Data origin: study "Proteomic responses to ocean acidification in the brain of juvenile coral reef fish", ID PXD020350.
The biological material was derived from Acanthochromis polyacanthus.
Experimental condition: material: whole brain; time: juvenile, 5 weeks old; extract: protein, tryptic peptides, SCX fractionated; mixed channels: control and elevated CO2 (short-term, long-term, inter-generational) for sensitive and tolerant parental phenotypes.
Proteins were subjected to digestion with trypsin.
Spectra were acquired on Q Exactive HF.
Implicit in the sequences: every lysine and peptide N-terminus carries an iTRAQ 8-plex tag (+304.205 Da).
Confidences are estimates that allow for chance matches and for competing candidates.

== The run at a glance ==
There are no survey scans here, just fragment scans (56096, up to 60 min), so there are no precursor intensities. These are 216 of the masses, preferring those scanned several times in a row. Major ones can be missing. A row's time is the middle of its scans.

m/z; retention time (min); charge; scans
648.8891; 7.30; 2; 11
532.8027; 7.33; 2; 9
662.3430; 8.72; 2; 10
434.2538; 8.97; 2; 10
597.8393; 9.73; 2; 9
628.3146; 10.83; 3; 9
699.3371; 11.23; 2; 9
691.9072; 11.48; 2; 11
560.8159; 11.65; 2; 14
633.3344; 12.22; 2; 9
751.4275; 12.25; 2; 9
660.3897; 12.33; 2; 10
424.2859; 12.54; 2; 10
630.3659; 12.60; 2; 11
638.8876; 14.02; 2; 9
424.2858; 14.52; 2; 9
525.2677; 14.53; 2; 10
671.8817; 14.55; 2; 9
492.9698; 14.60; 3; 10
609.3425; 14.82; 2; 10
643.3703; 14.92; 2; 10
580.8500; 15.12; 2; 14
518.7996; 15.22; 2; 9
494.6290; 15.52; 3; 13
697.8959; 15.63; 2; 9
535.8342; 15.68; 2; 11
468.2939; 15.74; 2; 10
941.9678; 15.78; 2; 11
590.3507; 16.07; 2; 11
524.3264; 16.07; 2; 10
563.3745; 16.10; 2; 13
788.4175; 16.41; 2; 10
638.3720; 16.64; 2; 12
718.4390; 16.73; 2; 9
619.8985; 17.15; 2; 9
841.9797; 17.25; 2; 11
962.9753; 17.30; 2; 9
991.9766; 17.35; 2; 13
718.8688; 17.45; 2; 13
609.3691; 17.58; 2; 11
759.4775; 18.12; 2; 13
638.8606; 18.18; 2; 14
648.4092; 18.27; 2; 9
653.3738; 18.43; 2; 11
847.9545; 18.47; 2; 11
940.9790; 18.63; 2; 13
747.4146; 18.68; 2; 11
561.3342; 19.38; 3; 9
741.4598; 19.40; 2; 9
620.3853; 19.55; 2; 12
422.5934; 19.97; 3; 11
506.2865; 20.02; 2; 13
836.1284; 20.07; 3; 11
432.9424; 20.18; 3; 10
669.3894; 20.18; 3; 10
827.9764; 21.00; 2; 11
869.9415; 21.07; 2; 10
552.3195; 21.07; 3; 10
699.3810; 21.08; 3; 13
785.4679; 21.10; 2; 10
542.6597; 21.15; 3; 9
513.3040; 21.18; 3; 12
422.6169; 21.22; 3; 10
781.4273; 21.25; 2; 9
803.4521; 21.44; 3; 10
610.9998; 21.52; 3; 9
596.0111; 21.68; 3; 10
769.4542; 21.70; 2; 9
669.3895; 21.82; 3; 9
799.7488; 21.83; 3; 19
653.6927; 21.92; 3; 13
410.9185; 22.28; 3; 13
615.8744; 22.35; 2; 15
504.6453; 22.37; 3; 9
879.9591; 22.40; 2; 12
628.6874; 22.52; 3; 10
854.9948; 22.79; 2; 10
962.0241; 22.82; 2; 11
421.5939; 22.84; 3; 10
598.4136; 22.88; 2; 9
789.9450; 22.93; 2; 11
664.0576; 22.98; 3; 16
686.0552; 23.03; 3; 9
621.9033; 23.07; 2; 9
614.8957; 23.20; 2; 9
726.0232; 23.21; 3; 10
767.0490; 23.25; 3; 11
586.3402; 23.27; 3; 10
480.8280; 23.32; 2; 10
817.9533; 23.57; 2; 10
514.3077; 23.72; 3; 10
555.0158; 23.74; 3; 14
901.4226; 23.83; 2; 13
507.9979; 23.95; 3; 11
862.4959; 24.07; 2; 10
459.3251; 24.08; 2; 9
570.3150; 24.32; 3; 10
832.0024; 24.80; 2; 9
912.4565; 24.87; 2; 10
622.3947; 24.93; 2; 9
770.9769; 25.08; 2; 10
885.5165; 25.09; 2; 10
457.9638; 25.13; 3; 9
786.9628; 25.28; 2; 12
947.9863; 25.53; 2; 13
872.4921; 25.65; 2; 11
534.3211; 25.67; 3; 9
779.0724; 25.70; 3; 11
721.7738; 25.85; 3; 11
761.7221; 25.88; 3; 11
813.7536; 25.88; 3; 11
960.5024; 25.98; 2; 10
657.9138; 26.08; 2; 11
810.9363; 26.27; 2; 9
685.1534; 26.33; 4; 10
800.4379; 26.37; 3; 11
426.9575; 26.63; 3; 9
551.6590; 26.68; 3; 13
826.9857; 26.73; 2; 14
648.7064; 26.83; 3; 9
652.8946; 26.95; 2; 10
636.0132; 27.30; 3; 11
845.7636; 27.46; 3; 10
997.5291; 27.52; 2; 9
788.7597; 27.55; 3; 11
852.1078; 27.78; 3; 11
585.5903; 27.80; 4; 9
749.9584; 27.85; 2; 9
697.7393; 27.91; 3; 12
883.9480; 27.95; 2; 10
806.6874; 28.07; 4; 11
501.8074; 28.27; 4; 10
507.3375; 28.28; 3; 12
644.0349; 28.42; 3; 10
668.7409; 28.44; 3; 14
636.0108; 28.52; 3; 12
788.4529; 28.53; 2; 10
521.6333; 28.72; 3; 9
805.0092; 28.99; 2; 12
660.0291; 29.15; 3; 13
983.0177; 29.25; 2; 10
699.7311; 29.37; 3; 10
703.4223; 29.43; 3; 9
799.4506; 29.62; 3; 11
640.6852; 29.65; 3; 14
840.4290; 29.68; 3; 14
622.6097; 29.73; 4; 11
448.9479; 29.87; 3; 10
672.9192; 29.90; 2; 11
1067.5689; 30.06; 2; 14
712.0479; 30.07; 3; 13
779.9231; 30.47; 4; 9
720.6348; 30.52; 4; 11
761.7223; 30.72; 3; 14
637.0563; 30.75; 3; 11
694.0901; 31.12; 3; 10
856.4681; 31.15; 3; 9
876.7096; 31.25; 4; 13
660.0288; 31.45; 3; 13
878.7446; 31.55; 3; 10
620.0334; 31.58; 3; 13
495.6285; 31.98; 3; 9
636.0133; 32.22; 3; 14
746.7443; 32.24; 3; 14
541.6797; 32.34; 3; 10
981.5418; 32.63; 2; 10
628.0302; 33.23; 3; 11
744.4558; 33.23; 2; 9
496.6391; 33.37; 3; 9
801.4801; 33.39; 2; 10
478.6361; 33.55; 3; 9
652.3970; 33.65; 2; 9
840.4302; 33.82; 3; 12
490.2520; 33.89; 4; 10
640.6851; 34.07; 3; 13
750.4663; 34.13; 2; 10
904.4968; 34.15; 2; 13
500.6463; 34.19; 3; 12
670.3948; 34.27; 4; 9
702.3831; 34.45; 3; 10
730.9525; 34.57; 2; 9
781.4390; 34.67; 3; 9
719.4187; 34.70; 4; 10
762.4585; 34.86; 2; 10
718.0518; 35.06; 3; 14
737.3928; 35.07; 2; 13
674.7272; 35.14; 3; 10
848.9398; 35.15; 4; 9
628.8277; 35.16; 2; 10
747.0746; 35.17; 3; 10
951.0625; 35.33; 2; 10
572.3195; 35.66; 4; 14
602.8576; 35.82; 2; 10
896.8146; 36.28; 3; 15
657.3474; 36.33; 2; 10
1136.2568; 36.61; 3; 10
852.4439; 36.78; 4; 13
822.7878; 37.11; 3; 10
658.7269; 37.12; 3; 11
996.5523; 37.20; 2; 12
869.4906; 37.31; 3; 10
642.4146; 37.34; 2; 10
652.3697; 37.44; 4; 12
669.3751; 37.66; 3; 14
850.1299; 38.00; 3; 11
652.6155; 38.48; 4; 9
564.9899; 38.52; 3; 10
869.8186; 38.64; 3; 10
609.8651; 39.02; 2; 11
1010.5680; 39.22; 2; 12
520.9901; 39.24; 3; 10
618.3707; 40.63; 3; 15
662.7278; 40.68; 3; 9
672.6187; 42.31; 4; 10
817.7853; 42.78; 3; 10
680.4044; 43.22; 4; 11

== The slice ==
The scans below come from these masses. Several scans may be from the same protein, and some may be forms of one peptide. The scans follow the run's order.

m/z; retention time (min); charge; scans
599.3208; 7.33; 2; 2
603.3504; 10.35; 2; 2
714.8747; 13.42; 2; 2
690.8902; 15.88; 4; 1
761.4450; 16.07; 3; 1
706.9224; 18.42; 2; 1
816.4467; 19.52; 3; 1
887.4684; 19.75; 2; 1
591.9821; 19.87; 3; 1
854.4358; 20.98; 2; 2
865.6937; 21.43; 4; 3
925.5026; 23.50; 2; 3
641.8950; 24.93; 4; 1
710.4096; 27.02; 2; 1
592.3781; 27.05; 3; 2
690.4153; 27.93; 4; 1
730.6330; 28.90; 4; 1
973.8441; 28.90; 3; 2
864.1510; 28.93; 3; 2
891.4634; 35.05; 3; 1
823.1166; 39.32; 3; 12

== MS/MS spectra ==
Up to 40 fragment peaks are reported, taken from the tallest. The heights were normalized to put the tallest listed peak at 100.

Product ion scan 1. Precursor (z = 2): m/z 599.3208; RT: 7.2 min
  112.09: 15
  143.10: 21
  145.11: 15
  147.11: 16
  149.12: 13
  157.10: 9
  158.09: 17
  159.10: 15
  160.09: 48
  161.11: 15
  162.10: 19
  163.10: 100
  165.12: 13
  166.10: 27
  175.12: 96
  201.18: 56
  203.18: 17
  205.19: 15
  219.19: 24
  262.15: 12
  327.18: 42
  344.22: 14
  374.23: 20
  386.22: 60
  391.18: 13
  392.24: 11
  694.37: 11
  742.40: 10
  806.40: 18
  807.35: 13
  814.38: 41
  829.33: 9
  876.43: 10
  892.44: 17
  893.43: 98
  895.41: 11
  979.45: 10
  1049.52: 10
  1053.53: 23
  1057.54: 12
Assignment: SSSQLSER (low); SSSQLESR (very low)
Peak identities, taking the likeliest candidate:
175.12: y1
806.40: y7
392.24: b1
694.37: b4
158.09: y1-NH3
112.09: immonium R-NH3

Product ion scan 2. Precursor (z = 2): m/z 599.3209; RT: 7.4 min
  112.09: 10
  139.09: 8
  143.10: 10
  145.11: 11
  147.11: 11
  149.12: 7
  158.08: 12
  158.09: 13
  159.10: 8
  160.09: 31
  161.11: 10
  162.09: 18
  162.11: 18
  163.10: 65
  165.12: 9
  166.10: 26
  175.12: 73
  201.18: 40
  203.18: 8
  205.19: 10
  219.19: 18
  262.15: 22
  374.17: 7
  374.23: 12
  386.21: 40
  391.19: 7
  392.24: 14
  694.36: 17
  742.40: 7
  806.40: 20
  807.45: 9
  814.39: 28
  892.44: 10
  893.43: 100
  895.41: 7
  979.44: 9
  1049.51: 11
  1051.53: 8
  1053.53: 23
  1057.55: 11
Assignment: SSSQLSER (low); SSSQLESR (very low)
Peak identities, taking the likeliest candidate:
175.12: y1
391.19: y3
806.40: y7
392.24: b1
694.36: b4
807.45: b5
158.09: y1-NH3
374.17: y3-NH3
112.09: immonium R-NH3

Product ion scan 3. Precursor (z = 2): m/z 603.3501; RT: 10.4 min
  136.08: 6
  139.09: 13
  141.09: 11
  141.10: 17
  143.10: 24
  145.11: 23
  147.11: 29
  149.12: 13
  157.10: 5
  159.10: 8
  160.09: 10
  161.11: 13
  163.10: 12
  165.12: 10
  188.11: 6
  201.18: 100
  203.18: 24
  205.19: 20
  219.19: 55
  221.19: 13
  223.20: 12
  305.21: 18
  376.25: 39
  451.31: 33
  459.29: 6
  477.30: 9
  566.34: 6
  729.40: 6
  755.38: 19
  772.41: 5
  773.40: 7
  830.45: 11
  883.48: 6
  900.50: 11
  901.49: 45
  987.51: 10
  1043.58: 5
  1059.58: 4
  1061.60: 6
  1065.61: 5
Assignment: unknown

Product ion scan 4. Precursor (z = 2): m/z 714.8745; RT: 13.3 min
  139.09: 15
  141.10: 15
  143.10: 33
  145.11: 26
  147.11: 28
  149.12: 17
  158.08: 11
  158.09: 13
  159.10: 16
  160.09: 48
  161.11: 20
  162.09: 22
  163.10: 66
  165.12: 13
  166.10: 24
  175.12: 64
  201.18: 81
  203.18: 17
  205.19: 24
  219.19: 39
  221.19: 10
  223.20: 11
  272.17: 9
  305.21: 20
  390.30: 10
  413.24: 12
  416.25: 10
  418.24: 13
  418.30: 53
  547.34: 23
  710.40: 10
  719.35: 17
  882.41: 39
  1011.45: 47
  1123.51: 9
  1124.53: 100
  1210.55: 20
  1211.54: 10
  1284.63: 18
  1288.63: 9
Assignment: LEYSQNSGAR (high)
Protein: Nucleolin (A0A3Q1FSX9)
Peak identities:
175.12: y1
719.35: y7
882.41: y8
1011.45: y9
418.30: b1
547.34: b2
710.40: b3
158.09: y1-NH3
390.30: a1
305.21: intact tag

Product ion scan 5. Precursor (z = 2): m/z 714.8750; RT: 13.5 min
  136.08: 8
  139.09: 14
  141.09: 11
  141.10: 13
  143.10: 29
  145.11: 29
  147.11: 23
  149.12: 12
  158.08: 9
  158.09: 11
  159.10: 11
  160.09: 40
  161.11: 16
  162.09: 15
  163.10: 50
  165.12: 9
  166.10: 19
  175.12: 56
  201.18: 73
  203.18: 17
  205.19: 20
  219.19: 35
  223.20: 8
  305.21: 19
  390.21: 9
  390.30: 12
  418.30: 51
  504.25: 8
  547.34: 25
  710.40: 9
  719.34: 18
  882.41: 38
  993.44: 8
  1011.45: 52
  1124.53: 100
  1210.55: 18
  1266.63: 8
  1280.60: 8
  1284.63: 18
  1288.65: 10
The same precursor as scan 4 and at about the same time. The peaks in common include scan 4's b1, b2, b3, y1, y7, y8 and y9.
Assignment: LEYSQNSGAR (very high)
Protein: Nucleolin (A0A3Q1FSX9)
Peak identities:
175.12: y1
390.21: y4
504.25: y5
719.34: y7
882.41: y8
1011.45: y9
418.30: b1
547.34: b2
710.40: b3
158.09: y1-NH3
993.44: y9-H2O
390.30: a1
136.08: immonium Y

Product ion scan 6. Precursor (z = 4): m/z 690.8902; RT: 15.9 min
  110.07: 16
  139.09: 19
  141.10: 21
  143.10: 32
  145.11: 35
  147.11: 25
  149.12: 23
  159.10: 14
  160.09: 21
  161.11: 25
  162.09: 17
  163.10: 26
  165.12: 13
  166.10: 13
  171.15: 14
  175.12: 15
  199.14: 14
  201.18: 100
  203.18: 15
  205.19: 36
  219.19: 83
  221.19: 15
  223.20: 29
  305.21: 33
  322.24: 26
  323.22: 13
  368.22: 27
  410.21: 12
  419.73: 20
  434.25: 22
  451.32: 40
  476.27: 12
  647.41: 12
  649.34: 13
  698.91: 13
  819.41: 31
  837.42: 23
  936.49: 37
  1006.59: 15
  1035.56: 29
Assignment: ESQSTVVVETGPTEEKK (high)
Protein: Neural cell adhesion molecule L1 (A0A3Q1G2H4)
Peak identities:
451.32: y1
698.91: y7(2+)
434.25: b1
649.34: b3
837.42: b5
936.49: b6
1035.56: b7
819.41: b5-H2O
305.21: intact tag

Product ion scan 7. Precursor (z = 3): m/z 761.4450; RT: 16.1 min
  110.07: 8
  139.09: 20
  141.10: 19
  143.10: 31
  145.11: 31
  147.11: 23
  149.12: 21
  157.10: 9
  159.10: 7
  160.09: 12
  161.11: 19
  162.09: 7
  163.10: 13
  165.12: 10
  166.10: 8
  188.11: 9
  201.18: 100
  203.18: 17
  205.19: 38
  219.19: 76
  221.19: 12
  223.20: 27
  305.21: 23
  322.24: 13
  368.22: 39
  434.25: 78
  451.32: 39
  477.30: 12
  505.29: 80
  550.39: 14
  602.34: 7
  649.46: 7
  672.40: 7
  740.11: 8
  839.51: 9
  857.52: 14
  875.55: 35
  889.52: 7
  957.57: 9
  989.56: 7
Assignment: EAPPM[+15.9949]EKPEVVK (very high)
Protein: 40S ribosomal protein S15 (A0A3Q1HMS9)
Peak identities:
451.32: y1
550.39: y2
649.46: y3
875.55: y5
889.52: y10(2+)
434.25: b1
505.29: b2
602.34: b3
857.52: y10-CH4SO(2+)
477.30: a2
740.11: precursor-CH4SO(3+)
305.21: intact tag

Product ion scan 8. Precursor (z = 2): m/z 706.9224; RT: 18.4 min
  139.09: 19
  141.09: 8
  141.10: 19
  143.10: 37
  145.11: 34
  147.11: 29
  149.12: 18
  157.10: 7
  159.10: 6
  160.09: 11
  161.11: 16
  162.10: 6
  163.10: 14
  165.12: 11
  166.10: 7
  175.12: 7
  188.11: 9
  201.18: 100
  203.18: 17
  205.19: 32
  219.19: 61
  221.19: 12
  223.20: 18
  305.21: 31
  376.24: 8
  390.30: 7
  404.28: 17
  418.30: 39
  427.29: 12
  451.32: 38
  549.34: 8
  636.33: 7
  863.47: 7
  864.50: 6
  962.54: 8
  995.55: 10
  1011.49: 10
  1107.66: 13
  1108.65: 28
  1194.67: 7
Assignment: IMGQEVK (very high)
Protein: Nucleolin (A0A3Q1FSX9)
Peak identities:
451.32: y1
864.50: y5
995.55: y6
418.30: b1
549.34: b2
863.47: b5
962.54: b6
390.30: a1
305.21: intact tag

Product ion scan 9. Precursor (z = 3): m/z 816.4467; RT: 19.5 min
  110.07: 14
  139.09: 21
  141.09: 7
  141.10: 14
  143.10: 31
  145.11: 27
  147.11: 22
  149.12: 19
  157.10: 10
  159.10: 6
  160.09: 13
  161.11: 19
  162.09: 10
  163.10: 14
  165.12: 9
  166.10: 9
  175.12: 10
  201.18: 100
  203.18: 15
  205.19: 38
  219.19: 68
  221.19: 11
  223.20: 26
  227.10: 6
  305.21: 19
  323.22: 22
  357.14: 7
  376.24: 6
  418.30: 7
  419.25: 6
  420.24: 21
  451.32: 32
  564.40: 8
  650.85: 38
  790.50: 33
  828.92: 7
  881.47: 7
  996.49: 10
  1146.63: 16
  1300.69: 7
Assignment: DGKEFDPGSDPELK at M+1 (high)
Protein: Neural cell adhesion molecule L1 (A0A3Q1G2H4)
Peak identities:
451.32: y1
564.40: y2
790.50: y4
1146.63: y8
420.24: b1
1300.69: b6
650.85: b6(2+)
828.92: b10(2+)
357.14: internal-DPGS
305.21: intact tag

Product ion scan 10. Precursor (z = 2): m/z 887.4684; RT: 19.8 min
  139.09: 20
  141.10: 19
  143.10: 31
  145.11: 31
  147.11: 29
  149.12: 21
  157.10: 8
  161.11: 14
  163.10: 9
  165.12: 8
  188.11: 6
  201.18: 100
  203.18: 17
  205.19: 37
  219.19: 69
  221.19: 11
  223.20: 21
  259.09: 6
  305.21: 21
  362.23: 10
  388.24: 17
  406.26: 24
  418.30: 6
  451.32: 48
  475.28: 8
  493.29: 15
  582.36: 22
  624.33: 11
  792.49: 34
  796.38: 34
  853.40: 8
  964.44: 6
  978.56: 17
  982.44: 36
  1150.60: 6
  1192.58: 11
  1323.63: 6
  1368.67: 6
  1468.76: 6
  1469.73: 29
Assignment: TSMGDGEPIMK (very high)
Protein: Neural cell adhesion molecule L1 (A0A3Q1G2H4)
Peak identities:
451.32: y1
582.36: y2
792.49: y4
978.56: y6
1150.60: y8
1368.67: y10
406.26: b1
493.29: b2
624.33: b3
796.38: b5
853.40: b6
982.44: b7
1192.58: b9
475.28: b2-H2O
964.44: b7-H2O
305.21: intact tag

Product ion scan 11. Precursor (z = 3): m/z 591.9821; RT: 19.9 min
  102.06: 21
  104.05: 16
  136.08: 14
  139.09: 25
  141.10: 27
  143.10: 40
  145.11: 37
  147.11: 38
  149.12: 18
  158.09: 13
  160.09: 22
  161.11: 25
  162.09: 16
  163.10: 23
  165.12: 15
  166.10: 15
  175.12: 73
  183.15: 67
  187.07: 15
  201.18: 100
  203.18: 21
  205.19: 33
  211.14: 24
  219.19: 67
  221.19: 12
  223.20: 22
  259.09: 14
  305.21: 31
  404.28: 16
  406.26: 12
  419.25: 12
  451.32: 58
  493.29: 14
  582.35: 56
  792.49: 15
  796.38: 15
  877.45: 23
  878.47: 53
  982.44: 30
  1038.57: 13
Same neutral mass as scan 10, in a different charge state and at about the same time. The peaks in common include that scan's b1, b2, b5, b7, y1, y2 and y4.
Assignment: TSMGDGEPIMK (very high)
Protein: Neural cell adhesion molecule L1 (A0A3Q1G2H4)
Peak identities:
451.32: y1
582.35: y2
792.49: y4
406.26: b1
493.29: b2
796.38: b5
982.44: b7
102.06: immonium E
104.05: immonium M
305.21: intact tag

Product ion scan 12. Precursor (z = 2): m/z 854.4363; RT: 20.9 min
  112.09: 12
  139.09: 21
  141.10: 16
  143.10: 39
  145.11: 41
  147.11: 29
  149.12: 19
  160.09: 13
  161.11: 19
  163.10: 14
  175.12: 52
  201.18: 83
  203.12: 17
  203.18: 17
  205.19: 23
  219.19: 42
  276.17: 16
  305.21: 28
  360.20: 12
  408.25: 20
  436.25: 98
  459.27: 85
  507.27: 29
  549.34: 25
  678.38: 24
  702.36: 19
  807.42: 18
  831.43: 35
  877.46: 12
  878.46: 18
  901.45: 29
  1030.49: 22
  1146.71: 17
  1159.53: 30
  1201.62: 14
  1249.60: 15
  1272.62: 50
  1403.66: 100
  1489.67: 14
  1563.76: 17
Assignment: MLEEAQGADVQGR (very high)
Protein: Nucleolin (A0A3Q1FSX9)
Peak identities:
175.12: y1
360.20: y3
459.27: y4
702.36: y7
901.45: y9
1030.49: y10
1159.53: y11
1272.62: y12
436.25: b1
549.34: b2
678.38: b3
807.42: b4
878.46: b5
1249.60: b9
408.25: a1
112.09: immonium R-NH3
305.21: intact tag

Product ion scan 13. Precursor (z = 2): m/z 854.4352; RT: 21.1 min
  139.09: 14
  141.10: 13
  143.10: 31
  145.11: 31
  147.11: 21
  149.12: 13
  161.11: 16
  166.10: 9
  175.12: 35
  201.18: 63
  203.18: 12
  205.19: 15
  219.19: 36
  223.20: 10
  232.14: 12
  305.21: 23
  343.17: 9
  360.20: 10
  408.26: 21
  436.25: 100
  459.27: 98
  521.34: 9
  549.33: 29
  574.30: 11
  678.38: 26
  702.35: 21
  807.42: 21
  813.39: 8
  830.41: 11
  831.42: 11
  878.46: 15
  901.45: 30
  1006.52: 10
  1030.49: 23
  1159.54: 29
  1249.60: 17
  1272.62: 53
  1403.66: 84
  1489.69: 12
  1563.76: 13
The same precursor as scan 12 and at about the same time. Recurring here: that scan's y1, y3, y4, y7, y9, y10, y11 and y12.
Assignment: MLEEAQGADVQGR (very high)
Protein: Nucleolin (A0A3Q1FSX9)
Peak identities:
175.12: y1
232.14: y2
360.20: y3
459.27: y4
574.30: y5
702.35: y7
830.41: y8
901.45: y9
1030.49: y10
1159.54: y11
1272.62: y12
436.25: b1
549.33: b2
678.38: b3
807.42: b4
878.46: b5
1006.52: b6
1249.60: b9
343.17: y3-NH3
813.39: y8-NH3
408.26: a1
521.34: a2
305.21: intact tag

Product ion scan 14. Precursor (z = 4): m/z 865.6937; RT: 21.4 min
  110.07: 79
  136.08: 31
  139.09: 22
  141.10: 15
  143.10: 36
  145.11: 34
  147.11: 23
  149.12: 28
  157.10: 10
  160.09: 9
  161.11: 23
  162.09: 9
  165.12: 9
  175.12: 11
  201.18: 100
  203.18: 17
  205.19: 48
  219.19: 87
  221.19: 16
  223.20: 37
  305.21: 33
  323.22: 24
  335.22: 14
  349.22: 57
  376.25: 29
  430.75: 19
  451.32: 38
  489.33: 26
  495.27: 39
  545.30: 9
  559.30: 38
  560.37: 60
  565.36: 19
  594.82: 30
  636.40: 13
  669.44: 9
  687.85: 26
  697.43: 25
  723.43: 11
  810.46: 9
Assignment: no peptide assigned

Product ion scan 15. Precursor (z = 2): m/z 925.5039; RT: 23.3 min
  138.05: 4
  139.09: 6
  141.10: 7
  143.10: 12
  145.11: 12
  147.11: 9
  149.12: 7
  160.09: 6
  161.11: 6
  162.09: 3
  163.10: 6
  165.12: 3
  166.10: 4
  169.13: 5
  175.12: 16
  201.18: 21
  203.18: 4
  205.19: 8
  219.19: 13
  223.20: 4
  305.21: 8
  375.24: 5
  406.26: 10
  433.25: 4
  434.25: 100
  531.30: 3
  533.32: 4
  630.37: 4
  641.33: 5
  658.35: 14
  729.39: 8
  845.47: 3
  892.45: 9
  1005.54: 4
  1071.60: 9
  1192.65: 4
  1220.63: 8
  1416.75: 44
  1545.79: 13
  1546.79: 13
Assignment: EPVSQLYAPGETVR (very high)
Protein: Neural cell adhesion molecule L1 (A0A3Q1G2H4)
Peak identities:
175.12: y1
375.24: y3
658.35: y6
729.39: y7
892.45: y8
1005.54: y9
1220.63: y11
1416.75: y13
434.25: b1
531.30: b2
630.37: b3
845.47: b5
1192.65: b8
641.33: y6-NH3
406.26: a1
305.21: intact tag

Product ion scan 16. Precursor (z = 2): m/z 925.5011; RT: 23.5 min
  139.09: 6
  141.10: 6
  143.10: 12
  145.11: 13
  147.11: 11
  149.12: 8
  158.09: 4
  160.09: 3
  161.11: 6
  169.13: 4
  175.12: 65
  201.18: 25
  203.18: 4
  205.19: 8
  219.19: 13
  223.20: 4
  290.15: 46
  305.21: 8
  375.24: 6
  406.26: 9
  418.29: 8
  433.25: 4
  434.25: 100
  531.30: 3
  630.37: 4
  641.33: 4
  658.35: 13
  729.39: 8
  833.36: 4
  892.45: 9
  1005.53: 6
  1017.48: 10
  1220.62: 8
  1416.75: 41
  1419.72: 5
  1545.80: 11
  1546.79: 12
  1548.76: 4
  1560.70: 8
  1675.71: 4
Same precursor as scan 15 and at about the same time. The peaks in common include scan 15's y1, y3, y6, y7, y8, y9, y11 and y13.
Assignment: EPVSQLYAPGETVR (very high)
Protein: Neural cell adhesion molecule L1 (A0A3Q1G2H4)
Peak identities:
175.12: y1
375.24: y3
658.35: y6
729.39: y7
892.45: y8
1005.53: y9
1220.62: y11
1416.75: y13
434.25: b1
531.30: b2
630.37: b3
158.09: y1-NH3
641.33: y6-NH3
406.26: a1
305.21: intact tag

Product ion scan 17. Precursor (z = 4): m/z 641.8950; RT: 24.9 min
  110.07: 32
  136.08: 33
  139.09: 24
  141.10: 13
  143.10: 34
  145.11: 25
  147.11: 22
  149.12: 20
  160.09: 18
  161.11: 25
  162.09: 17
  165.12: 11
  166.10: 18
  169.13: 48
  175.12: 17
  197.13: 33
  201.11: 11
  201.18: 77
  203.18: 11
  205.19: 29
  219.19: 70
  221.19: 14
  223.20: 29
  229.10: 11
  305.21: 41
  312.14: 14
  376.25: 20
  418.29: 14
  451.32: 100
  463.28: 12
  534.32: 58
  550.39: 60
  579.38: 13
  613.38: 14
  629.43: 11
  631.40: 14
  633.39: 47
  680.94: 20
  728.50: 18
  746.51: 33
Assignment: ASAVPVKVPMTEPVVK (very high)
Protein: Regulator of chromosome condensation 1 (A0A3Q1GV03)
Peak identities:
451.32: y1
550.39: y2
746.51: y4
376.25: b1
463.28: b2
534.32: b3
633.39: b4
631.40: b7(2+)
680.94: b8(2+)
728.50: y4-H2O
629.43: internal-PVK
305.21: intact tag

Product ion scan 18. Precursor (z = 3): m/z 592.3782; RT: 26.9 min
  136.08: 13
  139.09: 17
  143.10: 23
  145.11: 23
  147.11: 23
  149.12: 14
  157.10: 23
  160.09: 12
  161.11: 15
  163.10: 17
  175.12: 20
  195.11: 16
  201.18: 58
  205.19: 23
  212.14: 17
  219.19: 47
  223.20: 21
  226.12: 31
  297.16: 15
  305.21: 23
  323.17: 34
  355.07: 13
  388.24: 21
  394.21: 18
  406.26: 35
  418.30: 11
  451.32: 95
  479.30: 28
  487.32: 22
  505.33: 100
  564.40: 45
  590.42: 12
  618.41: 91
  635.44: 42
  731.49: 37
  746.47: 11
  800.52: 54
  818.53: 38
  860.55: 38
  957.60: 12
Assignment: TVILSPPQALK (very high)
Protein: Neural cell adhesion molecule L1 (A0A3Q1G2H4)
Peak identities:
451.32: y1
564.40: y2
635.44: y3
860.55: y5
957.60: y6
479.30: y6(2+)
406.26: b1
505.33: b2
618.41: b3
731.49: b4
818.53: b5
746.47: y4-NH3
487.32: b2-H2O
800.52: b5-H2O
590.42: a3
195.11: internal-PP
226.12: internal-PQ
297.16: internal-PQA
323.17: internal-PPQ
394.21: internal-PPQA
305.21: intact tag

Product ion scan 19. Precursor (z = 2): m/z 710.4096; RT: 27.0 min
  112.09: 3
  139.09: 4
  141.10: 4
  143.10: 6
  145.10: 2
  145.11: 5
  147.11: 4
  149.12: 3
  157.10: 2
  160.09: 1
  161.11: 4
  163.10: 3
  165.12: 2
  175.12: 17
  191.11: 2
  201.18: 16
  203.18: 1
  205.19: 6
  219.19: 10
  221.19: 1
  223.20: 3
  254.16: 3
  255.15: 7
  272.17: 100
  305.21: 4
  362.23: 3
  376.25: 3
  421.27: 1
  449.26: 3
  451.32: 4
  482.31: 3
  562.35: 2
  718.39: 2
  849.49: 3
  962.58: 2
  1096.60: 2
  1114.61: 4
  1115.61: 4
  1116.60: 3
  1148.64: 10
Assignment: GSLSSLLADPR (very high)
Protein: Neural cell adhesion molecule L1 (A0A3Q1G2H4)
Peak identities:
175.12: y1
272.17: y2
362.23: b1
449.26: b2
562.35: b3
849.49: b6
962.58: b7
1148.64: b9
254.16: y2-H2O
255.15: y2-NH3
718.39: b5-H2O
421.27: a2
112.09: immonium R-NH3

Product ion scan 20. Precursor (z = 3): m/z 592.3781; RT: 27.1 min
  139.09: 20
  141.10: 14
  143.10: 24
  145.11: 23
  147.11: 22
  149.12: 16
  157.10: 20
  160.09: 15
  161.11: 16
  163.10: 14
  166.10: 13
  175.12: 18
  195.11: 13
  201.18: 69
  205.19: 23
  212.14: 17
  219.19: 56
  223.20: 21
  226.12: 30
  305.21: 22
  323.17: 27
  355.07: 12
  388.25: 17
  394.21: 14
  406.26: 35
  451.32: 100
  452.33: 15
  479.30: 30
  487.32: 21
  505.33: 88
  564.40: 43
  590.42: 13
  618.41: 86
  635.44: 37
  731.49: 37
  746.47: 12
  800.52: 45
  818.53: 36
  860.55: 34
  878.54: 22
The same precursor as scan 18 and at about the same time. The peaks in common include scan 18's b3, b4, b5, y1, y2, y3, y5 and y6(2+).
Assignment: TVILSPPQALK (very high)
Protein: Neural cell adhesion molecule L1 (A0A3Q1G2H4)
Peak identities:
451.32: y1
564.40: y2
635.44: y3
860.55: y5
479.30: y6(2+)
406.26: b1
505.33: b2
618.41: b3
731.49: b4
818.53: b5
746.47: y4-NH3
487.32: b2-H2O
800.52: b5-H2O
590.42: a3
195.11: internal-PP
226.12: internal-PQ
323.17: internal-PPQ
394.21: internal-PPQA
305.21: intact tag

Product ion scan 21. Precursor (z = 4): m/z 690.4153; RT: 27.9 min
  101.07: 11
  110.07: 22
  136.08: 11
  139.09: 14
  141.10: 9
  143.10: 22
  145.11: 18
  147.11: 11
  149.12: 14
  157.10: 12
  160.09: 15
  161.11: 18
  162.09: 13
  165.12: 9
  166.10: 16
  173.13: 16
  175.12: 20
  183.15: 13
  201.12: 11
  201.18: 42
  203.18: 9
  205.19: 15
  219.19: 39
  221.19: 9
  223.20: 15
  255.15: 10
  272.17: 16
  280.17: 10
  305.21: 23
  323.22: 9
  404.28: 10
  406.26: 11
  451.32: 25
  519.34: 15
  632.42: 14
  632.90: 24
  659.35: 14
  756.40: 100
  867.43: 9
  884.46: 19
Assignment: TILAKEPISLTVQPSNSVPR (high)
Protein: Neural cell adhesion molecule L1 (A0A3Q1G2H4)
Peak identities:
175.12: y1
272.17: y2
659.35: y6
756.40: y7
884.46: y8
406.26: b1
519.34: b2
632.42: b3
632.90: b6(2+)
255.15: y2-NH3
867.43: y8-NH3
101.07: immonium Q
305.21: intact tag

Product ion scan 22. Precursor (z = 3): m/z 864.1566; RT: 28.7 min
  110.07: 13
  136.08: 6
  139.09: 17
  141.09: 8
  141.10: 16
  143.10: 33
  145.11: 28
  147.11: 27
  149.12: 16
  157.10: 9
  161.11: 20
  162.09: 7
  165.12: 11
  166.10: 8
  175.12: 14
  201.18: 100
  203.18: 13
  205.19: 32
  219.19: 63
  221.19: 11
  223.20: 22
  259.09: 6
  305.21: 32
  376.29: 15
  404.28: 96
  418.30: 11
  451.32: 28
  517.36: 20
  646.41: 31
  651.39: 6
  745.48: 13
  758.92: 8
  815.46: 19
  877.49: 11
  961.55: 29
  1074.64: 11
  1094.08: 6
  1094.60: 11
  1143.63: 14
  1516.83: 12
Assignment: VLEVTDLPEGISRPEAEK (very high)
Protein: R3H domain containing 2 (A0A3Q1GIC3)
Peak identities:
451.32: y1
651.39: y3
877.49: y5
1516.83: y11
758.92: y11(2+)
815.46: y12(2+)
1094.08: y17(2+)
404.28: b1
517.36: b2
646.41: b3
745.48: b4
961.55: b6
1074.64: b7
376.29: a1
305.21: intact tag

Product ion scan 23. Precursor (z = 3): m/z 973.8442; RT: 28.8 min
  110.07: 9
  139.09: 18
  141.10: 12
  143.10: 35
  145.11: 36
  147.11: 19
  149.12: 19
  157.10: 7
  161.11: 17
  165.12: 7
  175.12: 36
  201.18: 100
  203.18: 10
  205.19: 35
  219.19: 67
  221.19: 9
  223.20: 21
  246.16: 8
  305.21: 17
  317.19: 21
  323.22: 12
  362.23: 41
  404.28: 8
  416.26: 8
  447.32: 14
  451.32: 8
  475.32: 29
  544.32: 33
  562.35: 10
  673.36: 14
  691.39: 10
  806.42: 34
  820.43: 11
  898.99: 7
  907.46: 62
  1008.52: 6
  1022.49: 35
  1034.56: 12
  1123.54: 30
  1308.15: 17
Assignment: GLSEDTTDQTLKDSFEGAVAAR (very high)
Protein: Nucleolin (A0A3Q1FSX9)
Peak identities:
175.12: y1
246.16: y2
317.19: y3
416.26: y4
544.32: y6
673.36: y7
820.43: y8
1022.49: y10
898.99: y14(2+)
362.23: b1
475.32: b2
562.35: b3
691.39: b4
806.42: b5
907.46: b6
1008.52: b7
1123.54: b8
447.32: a2

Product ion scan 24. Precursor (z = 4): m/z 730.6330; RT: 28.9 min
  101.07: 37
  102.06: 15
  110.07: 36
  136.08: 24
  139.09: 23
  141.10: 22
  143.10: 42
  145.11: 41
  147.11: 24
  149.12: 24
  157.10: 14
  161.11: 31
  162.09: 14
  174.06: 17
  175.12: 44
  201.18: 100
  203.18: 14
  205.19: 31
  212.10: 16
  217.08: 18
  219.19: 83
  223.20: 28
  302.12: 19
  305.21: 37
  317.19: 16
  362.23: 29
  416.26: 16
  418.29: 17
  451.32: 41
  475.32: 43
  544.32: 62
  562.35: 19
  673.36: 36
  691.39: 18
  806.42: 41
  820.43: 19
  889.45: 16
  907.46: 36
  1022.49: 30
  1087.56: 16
Same neutral mass as scan 23, at another charge and at about the same time. Shared peaks include scan 23's b6, y1, y3, y4, y6, y7, y8 and y10.
Assignment: GLSEDTTDQTLKDSFEGAVAAR (very high)
Protein: Nucleolin (A0A3Q1FSX9)
Peak identities:
175.12: y1
317.19: y3
416.26: y4
544.32: y6
673.36: y7
820.43: y8
1022.49: y10
362.23: b1
475.32: b2
562.35: b3
691.39: b4
806.42: b5
907.46: b6
889.45: b6-H2O
101.07: immonium Q
102.06: immonium E

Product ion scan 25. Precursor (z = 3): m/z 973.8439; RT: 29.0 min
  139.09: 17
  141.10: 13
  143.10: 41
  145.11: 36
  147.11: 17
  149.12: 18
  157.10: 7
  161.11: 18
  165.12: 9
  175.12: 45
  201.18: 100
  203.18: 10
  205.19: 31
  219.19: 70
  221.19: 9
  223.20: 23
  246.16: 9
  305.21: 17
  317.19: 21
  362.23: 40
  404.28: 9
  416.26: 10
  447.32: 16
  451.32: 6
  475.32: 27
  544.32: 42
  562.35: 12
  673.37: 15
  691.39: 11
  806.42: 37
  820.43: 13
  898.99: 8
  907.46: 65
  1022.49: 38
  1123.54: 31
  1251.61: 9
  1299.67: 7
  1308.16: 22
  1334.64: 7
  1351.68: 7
The same precursor as scan 23 and at about the same time. The peaks in common include that scan's y2, y3, y4, y6, y7, y8, y10 and y14(2+).
Assignment: GLSEDTTDQTLKDSFEGAVAAR (very high)
Protein: Nucleolin (A0A3Q1FSX9)
Peak identities:
175.12: y1
246.16: y2
317.19: y3
416.26: y4
544.32: y6
673.37: y7
820.43: y8
1022.49: y10
898.99: y14(2+)
362.23: b1
475.32: b2
562.35: b3
691.39: b4
806.42: b5
907.46: b6
1123.54: b8
1251.61: b9
1334.64: b10-H2O
447.32: a2
305.21: intact tag

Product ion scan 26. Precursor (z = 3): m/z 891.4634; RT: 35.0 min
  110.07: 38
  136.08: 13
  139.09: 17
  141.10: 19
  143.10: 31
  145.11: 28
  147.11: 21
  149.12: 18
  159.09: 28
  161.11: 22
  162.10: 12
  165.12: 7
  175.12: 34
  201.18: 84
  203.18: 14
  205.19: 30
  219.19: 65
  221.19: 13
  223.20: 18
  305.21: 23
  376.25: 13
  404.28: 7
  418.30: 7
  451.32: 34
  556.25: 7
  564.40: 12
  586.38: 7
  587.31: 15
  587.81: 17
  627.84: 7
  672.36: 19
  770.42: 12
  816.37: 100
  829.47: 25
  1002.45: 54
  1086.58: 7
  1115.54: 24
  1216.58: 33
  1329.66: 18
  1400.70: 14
Assignment: RVPGDQESVALTLWPYMSYR (very high)
Protein: Neural cell adhesion molecule L1 (A0A3Q1G2H4)
Peak identities:
175.12: y1
556.25: y4
816.37: y6
1002.45: y7
1115.54: y8
1216.58: y9
1329.66: y10
1400.70: y11
829.47: b5
1086.58: b7
587.31: b8(2+)
672.36: b10(2+)
627.84: b9-H2O(2+)
770.42: b12-H2O(2+)
136.08: immonium Y
159.09: immonium W
305.21: intact tag
587.81: b8(2+) M+1

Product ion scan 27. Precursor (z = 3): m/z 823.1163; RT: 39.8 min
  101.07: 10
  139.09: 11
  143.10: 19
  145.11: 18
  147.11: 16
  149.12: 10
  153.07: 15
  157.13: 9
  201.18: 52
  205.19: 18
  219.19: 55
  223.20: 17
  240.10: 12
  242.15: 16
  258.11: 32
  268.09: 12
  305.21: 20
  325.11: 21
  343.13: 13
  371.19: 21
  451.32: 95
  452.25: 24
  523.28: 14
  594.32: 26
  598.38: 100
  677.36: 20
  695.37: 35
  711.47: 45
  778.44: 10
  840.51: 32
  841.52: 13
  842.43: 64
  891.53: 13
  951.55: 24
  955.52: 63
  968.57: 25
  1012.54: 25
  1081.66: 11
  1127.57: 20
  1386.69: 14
Assignment: no peptide assigned
Part of the spectrum fits: M[+15.9949]AATFIGNSTAIQELFK [z=3] - y1 451.32, b2 523.28, b3 594.32, y2 598.38, b4 695.37, y3 711.47, y4 840.51, b5 842.43, b6 955.52, y5 968.57, b7 1012.54, y6 1081.66

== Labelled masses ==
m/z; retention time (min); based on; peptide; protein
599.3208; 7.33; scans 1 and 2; SSSQLSER (only a guess); -
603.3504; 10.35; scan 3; unassigned; -
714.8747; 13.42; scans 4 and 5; LEYSQNSGAR; Nucleolin (A0A3Q1FSX9)
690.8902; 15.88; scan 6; ESQSTVVVETGPTEEKK; Neural cell adhesion molecule L1 (A0A3Q1G2H4)
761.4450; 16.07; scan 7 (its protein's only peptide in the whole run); EAPPM[+15.9949]EKPEVVK; 40S ribosomal protein S15 (A0A3Q1HMS9) (rests on one peptide)
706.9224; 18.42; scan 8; IMGQEVK; Nucleolin (A0A3Q1FSX9)
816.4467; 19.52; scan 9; DGKEFDPGSDPELK at M+1; Neural cell adhesion molecule L1 (A0A3Q1G2H4)
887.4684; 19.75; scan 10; TSMGDGEPIMK; Neural cell adhesion molecule L1 (A0A3Q1G2H4)
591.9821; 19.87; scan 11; TSMGDGEPIMK; Neural cell adhesion molecule L1 (A0A3Q1G2H4)
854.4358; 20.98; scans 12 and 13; MLEEAQGADVQGR; Nucleolin (A0A3Q1FSX9)
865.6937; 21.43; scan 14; unassigned; -
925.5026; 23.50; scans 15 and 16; EPVSQLYAPGETVR; Neural cell adhesion molecule L1 (A0A3Q1G2H4)
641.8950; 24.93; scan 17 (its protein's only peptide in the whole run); ASAVPVKVPMTEPVVK; Regulator of chromosome condensation 1 (A0A3Q1GV03) (rests on one peptide)
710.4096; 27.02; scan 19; GSLSSLLADPR; Neural cell adhesion molecule L1 (A0A3Q1G2H4)
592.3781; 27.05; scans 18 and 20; TVILSPPQALK; Neural cell adhesion molecule L1 (A0A3Q1G2H4)
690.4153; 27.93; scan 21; TILAKEPISLTVQPSNSVPR; Neural cell adhesion molecule L1 (A0A3Q1G2H4)
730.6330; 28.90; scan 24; GLSEDTTDQTLKDSFEGAVAAR; Nucleolin (A0A3Q1FSX9)
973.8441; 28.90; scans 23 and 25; GLSEDTTDQTLKDSFEGAVAAR; Nucleolin (A0A3Q1FSX9)
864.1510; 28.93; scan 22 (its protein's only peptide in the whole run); VLEVTDLPEGISRPEAEK; R3H domain containing 2 (A0A3Q1GIC3) (rests on one peptide)
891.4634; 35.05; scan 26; RVPGDQESVALTLWPYMSYR; Neural cell adhesion molecule L1 (A0A3Q1G2H4)
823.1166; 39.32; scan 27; unassigned; -

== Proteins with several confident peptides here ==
- Scans 4, 5, 8, 12, 13, 23, 24 and 25: 4 peptides of Nucleolin (A0A3Q1FSX9). These scans cover residues 355-361, 434-446, 539-548 and 565-586 of its 713 residues.
- Scans 6, 9, 10, 11, 15, 16, 18, 19, 20, 21 and 26: 8 peptides of Neural cell adhesion molecule L1 (A0A3Q1G2H4). These scans cover residues 89-102, 235-254, 356-369, 482-492, 535-545, 682-701, 885-901 and 1020-1030 of its 1285 residues.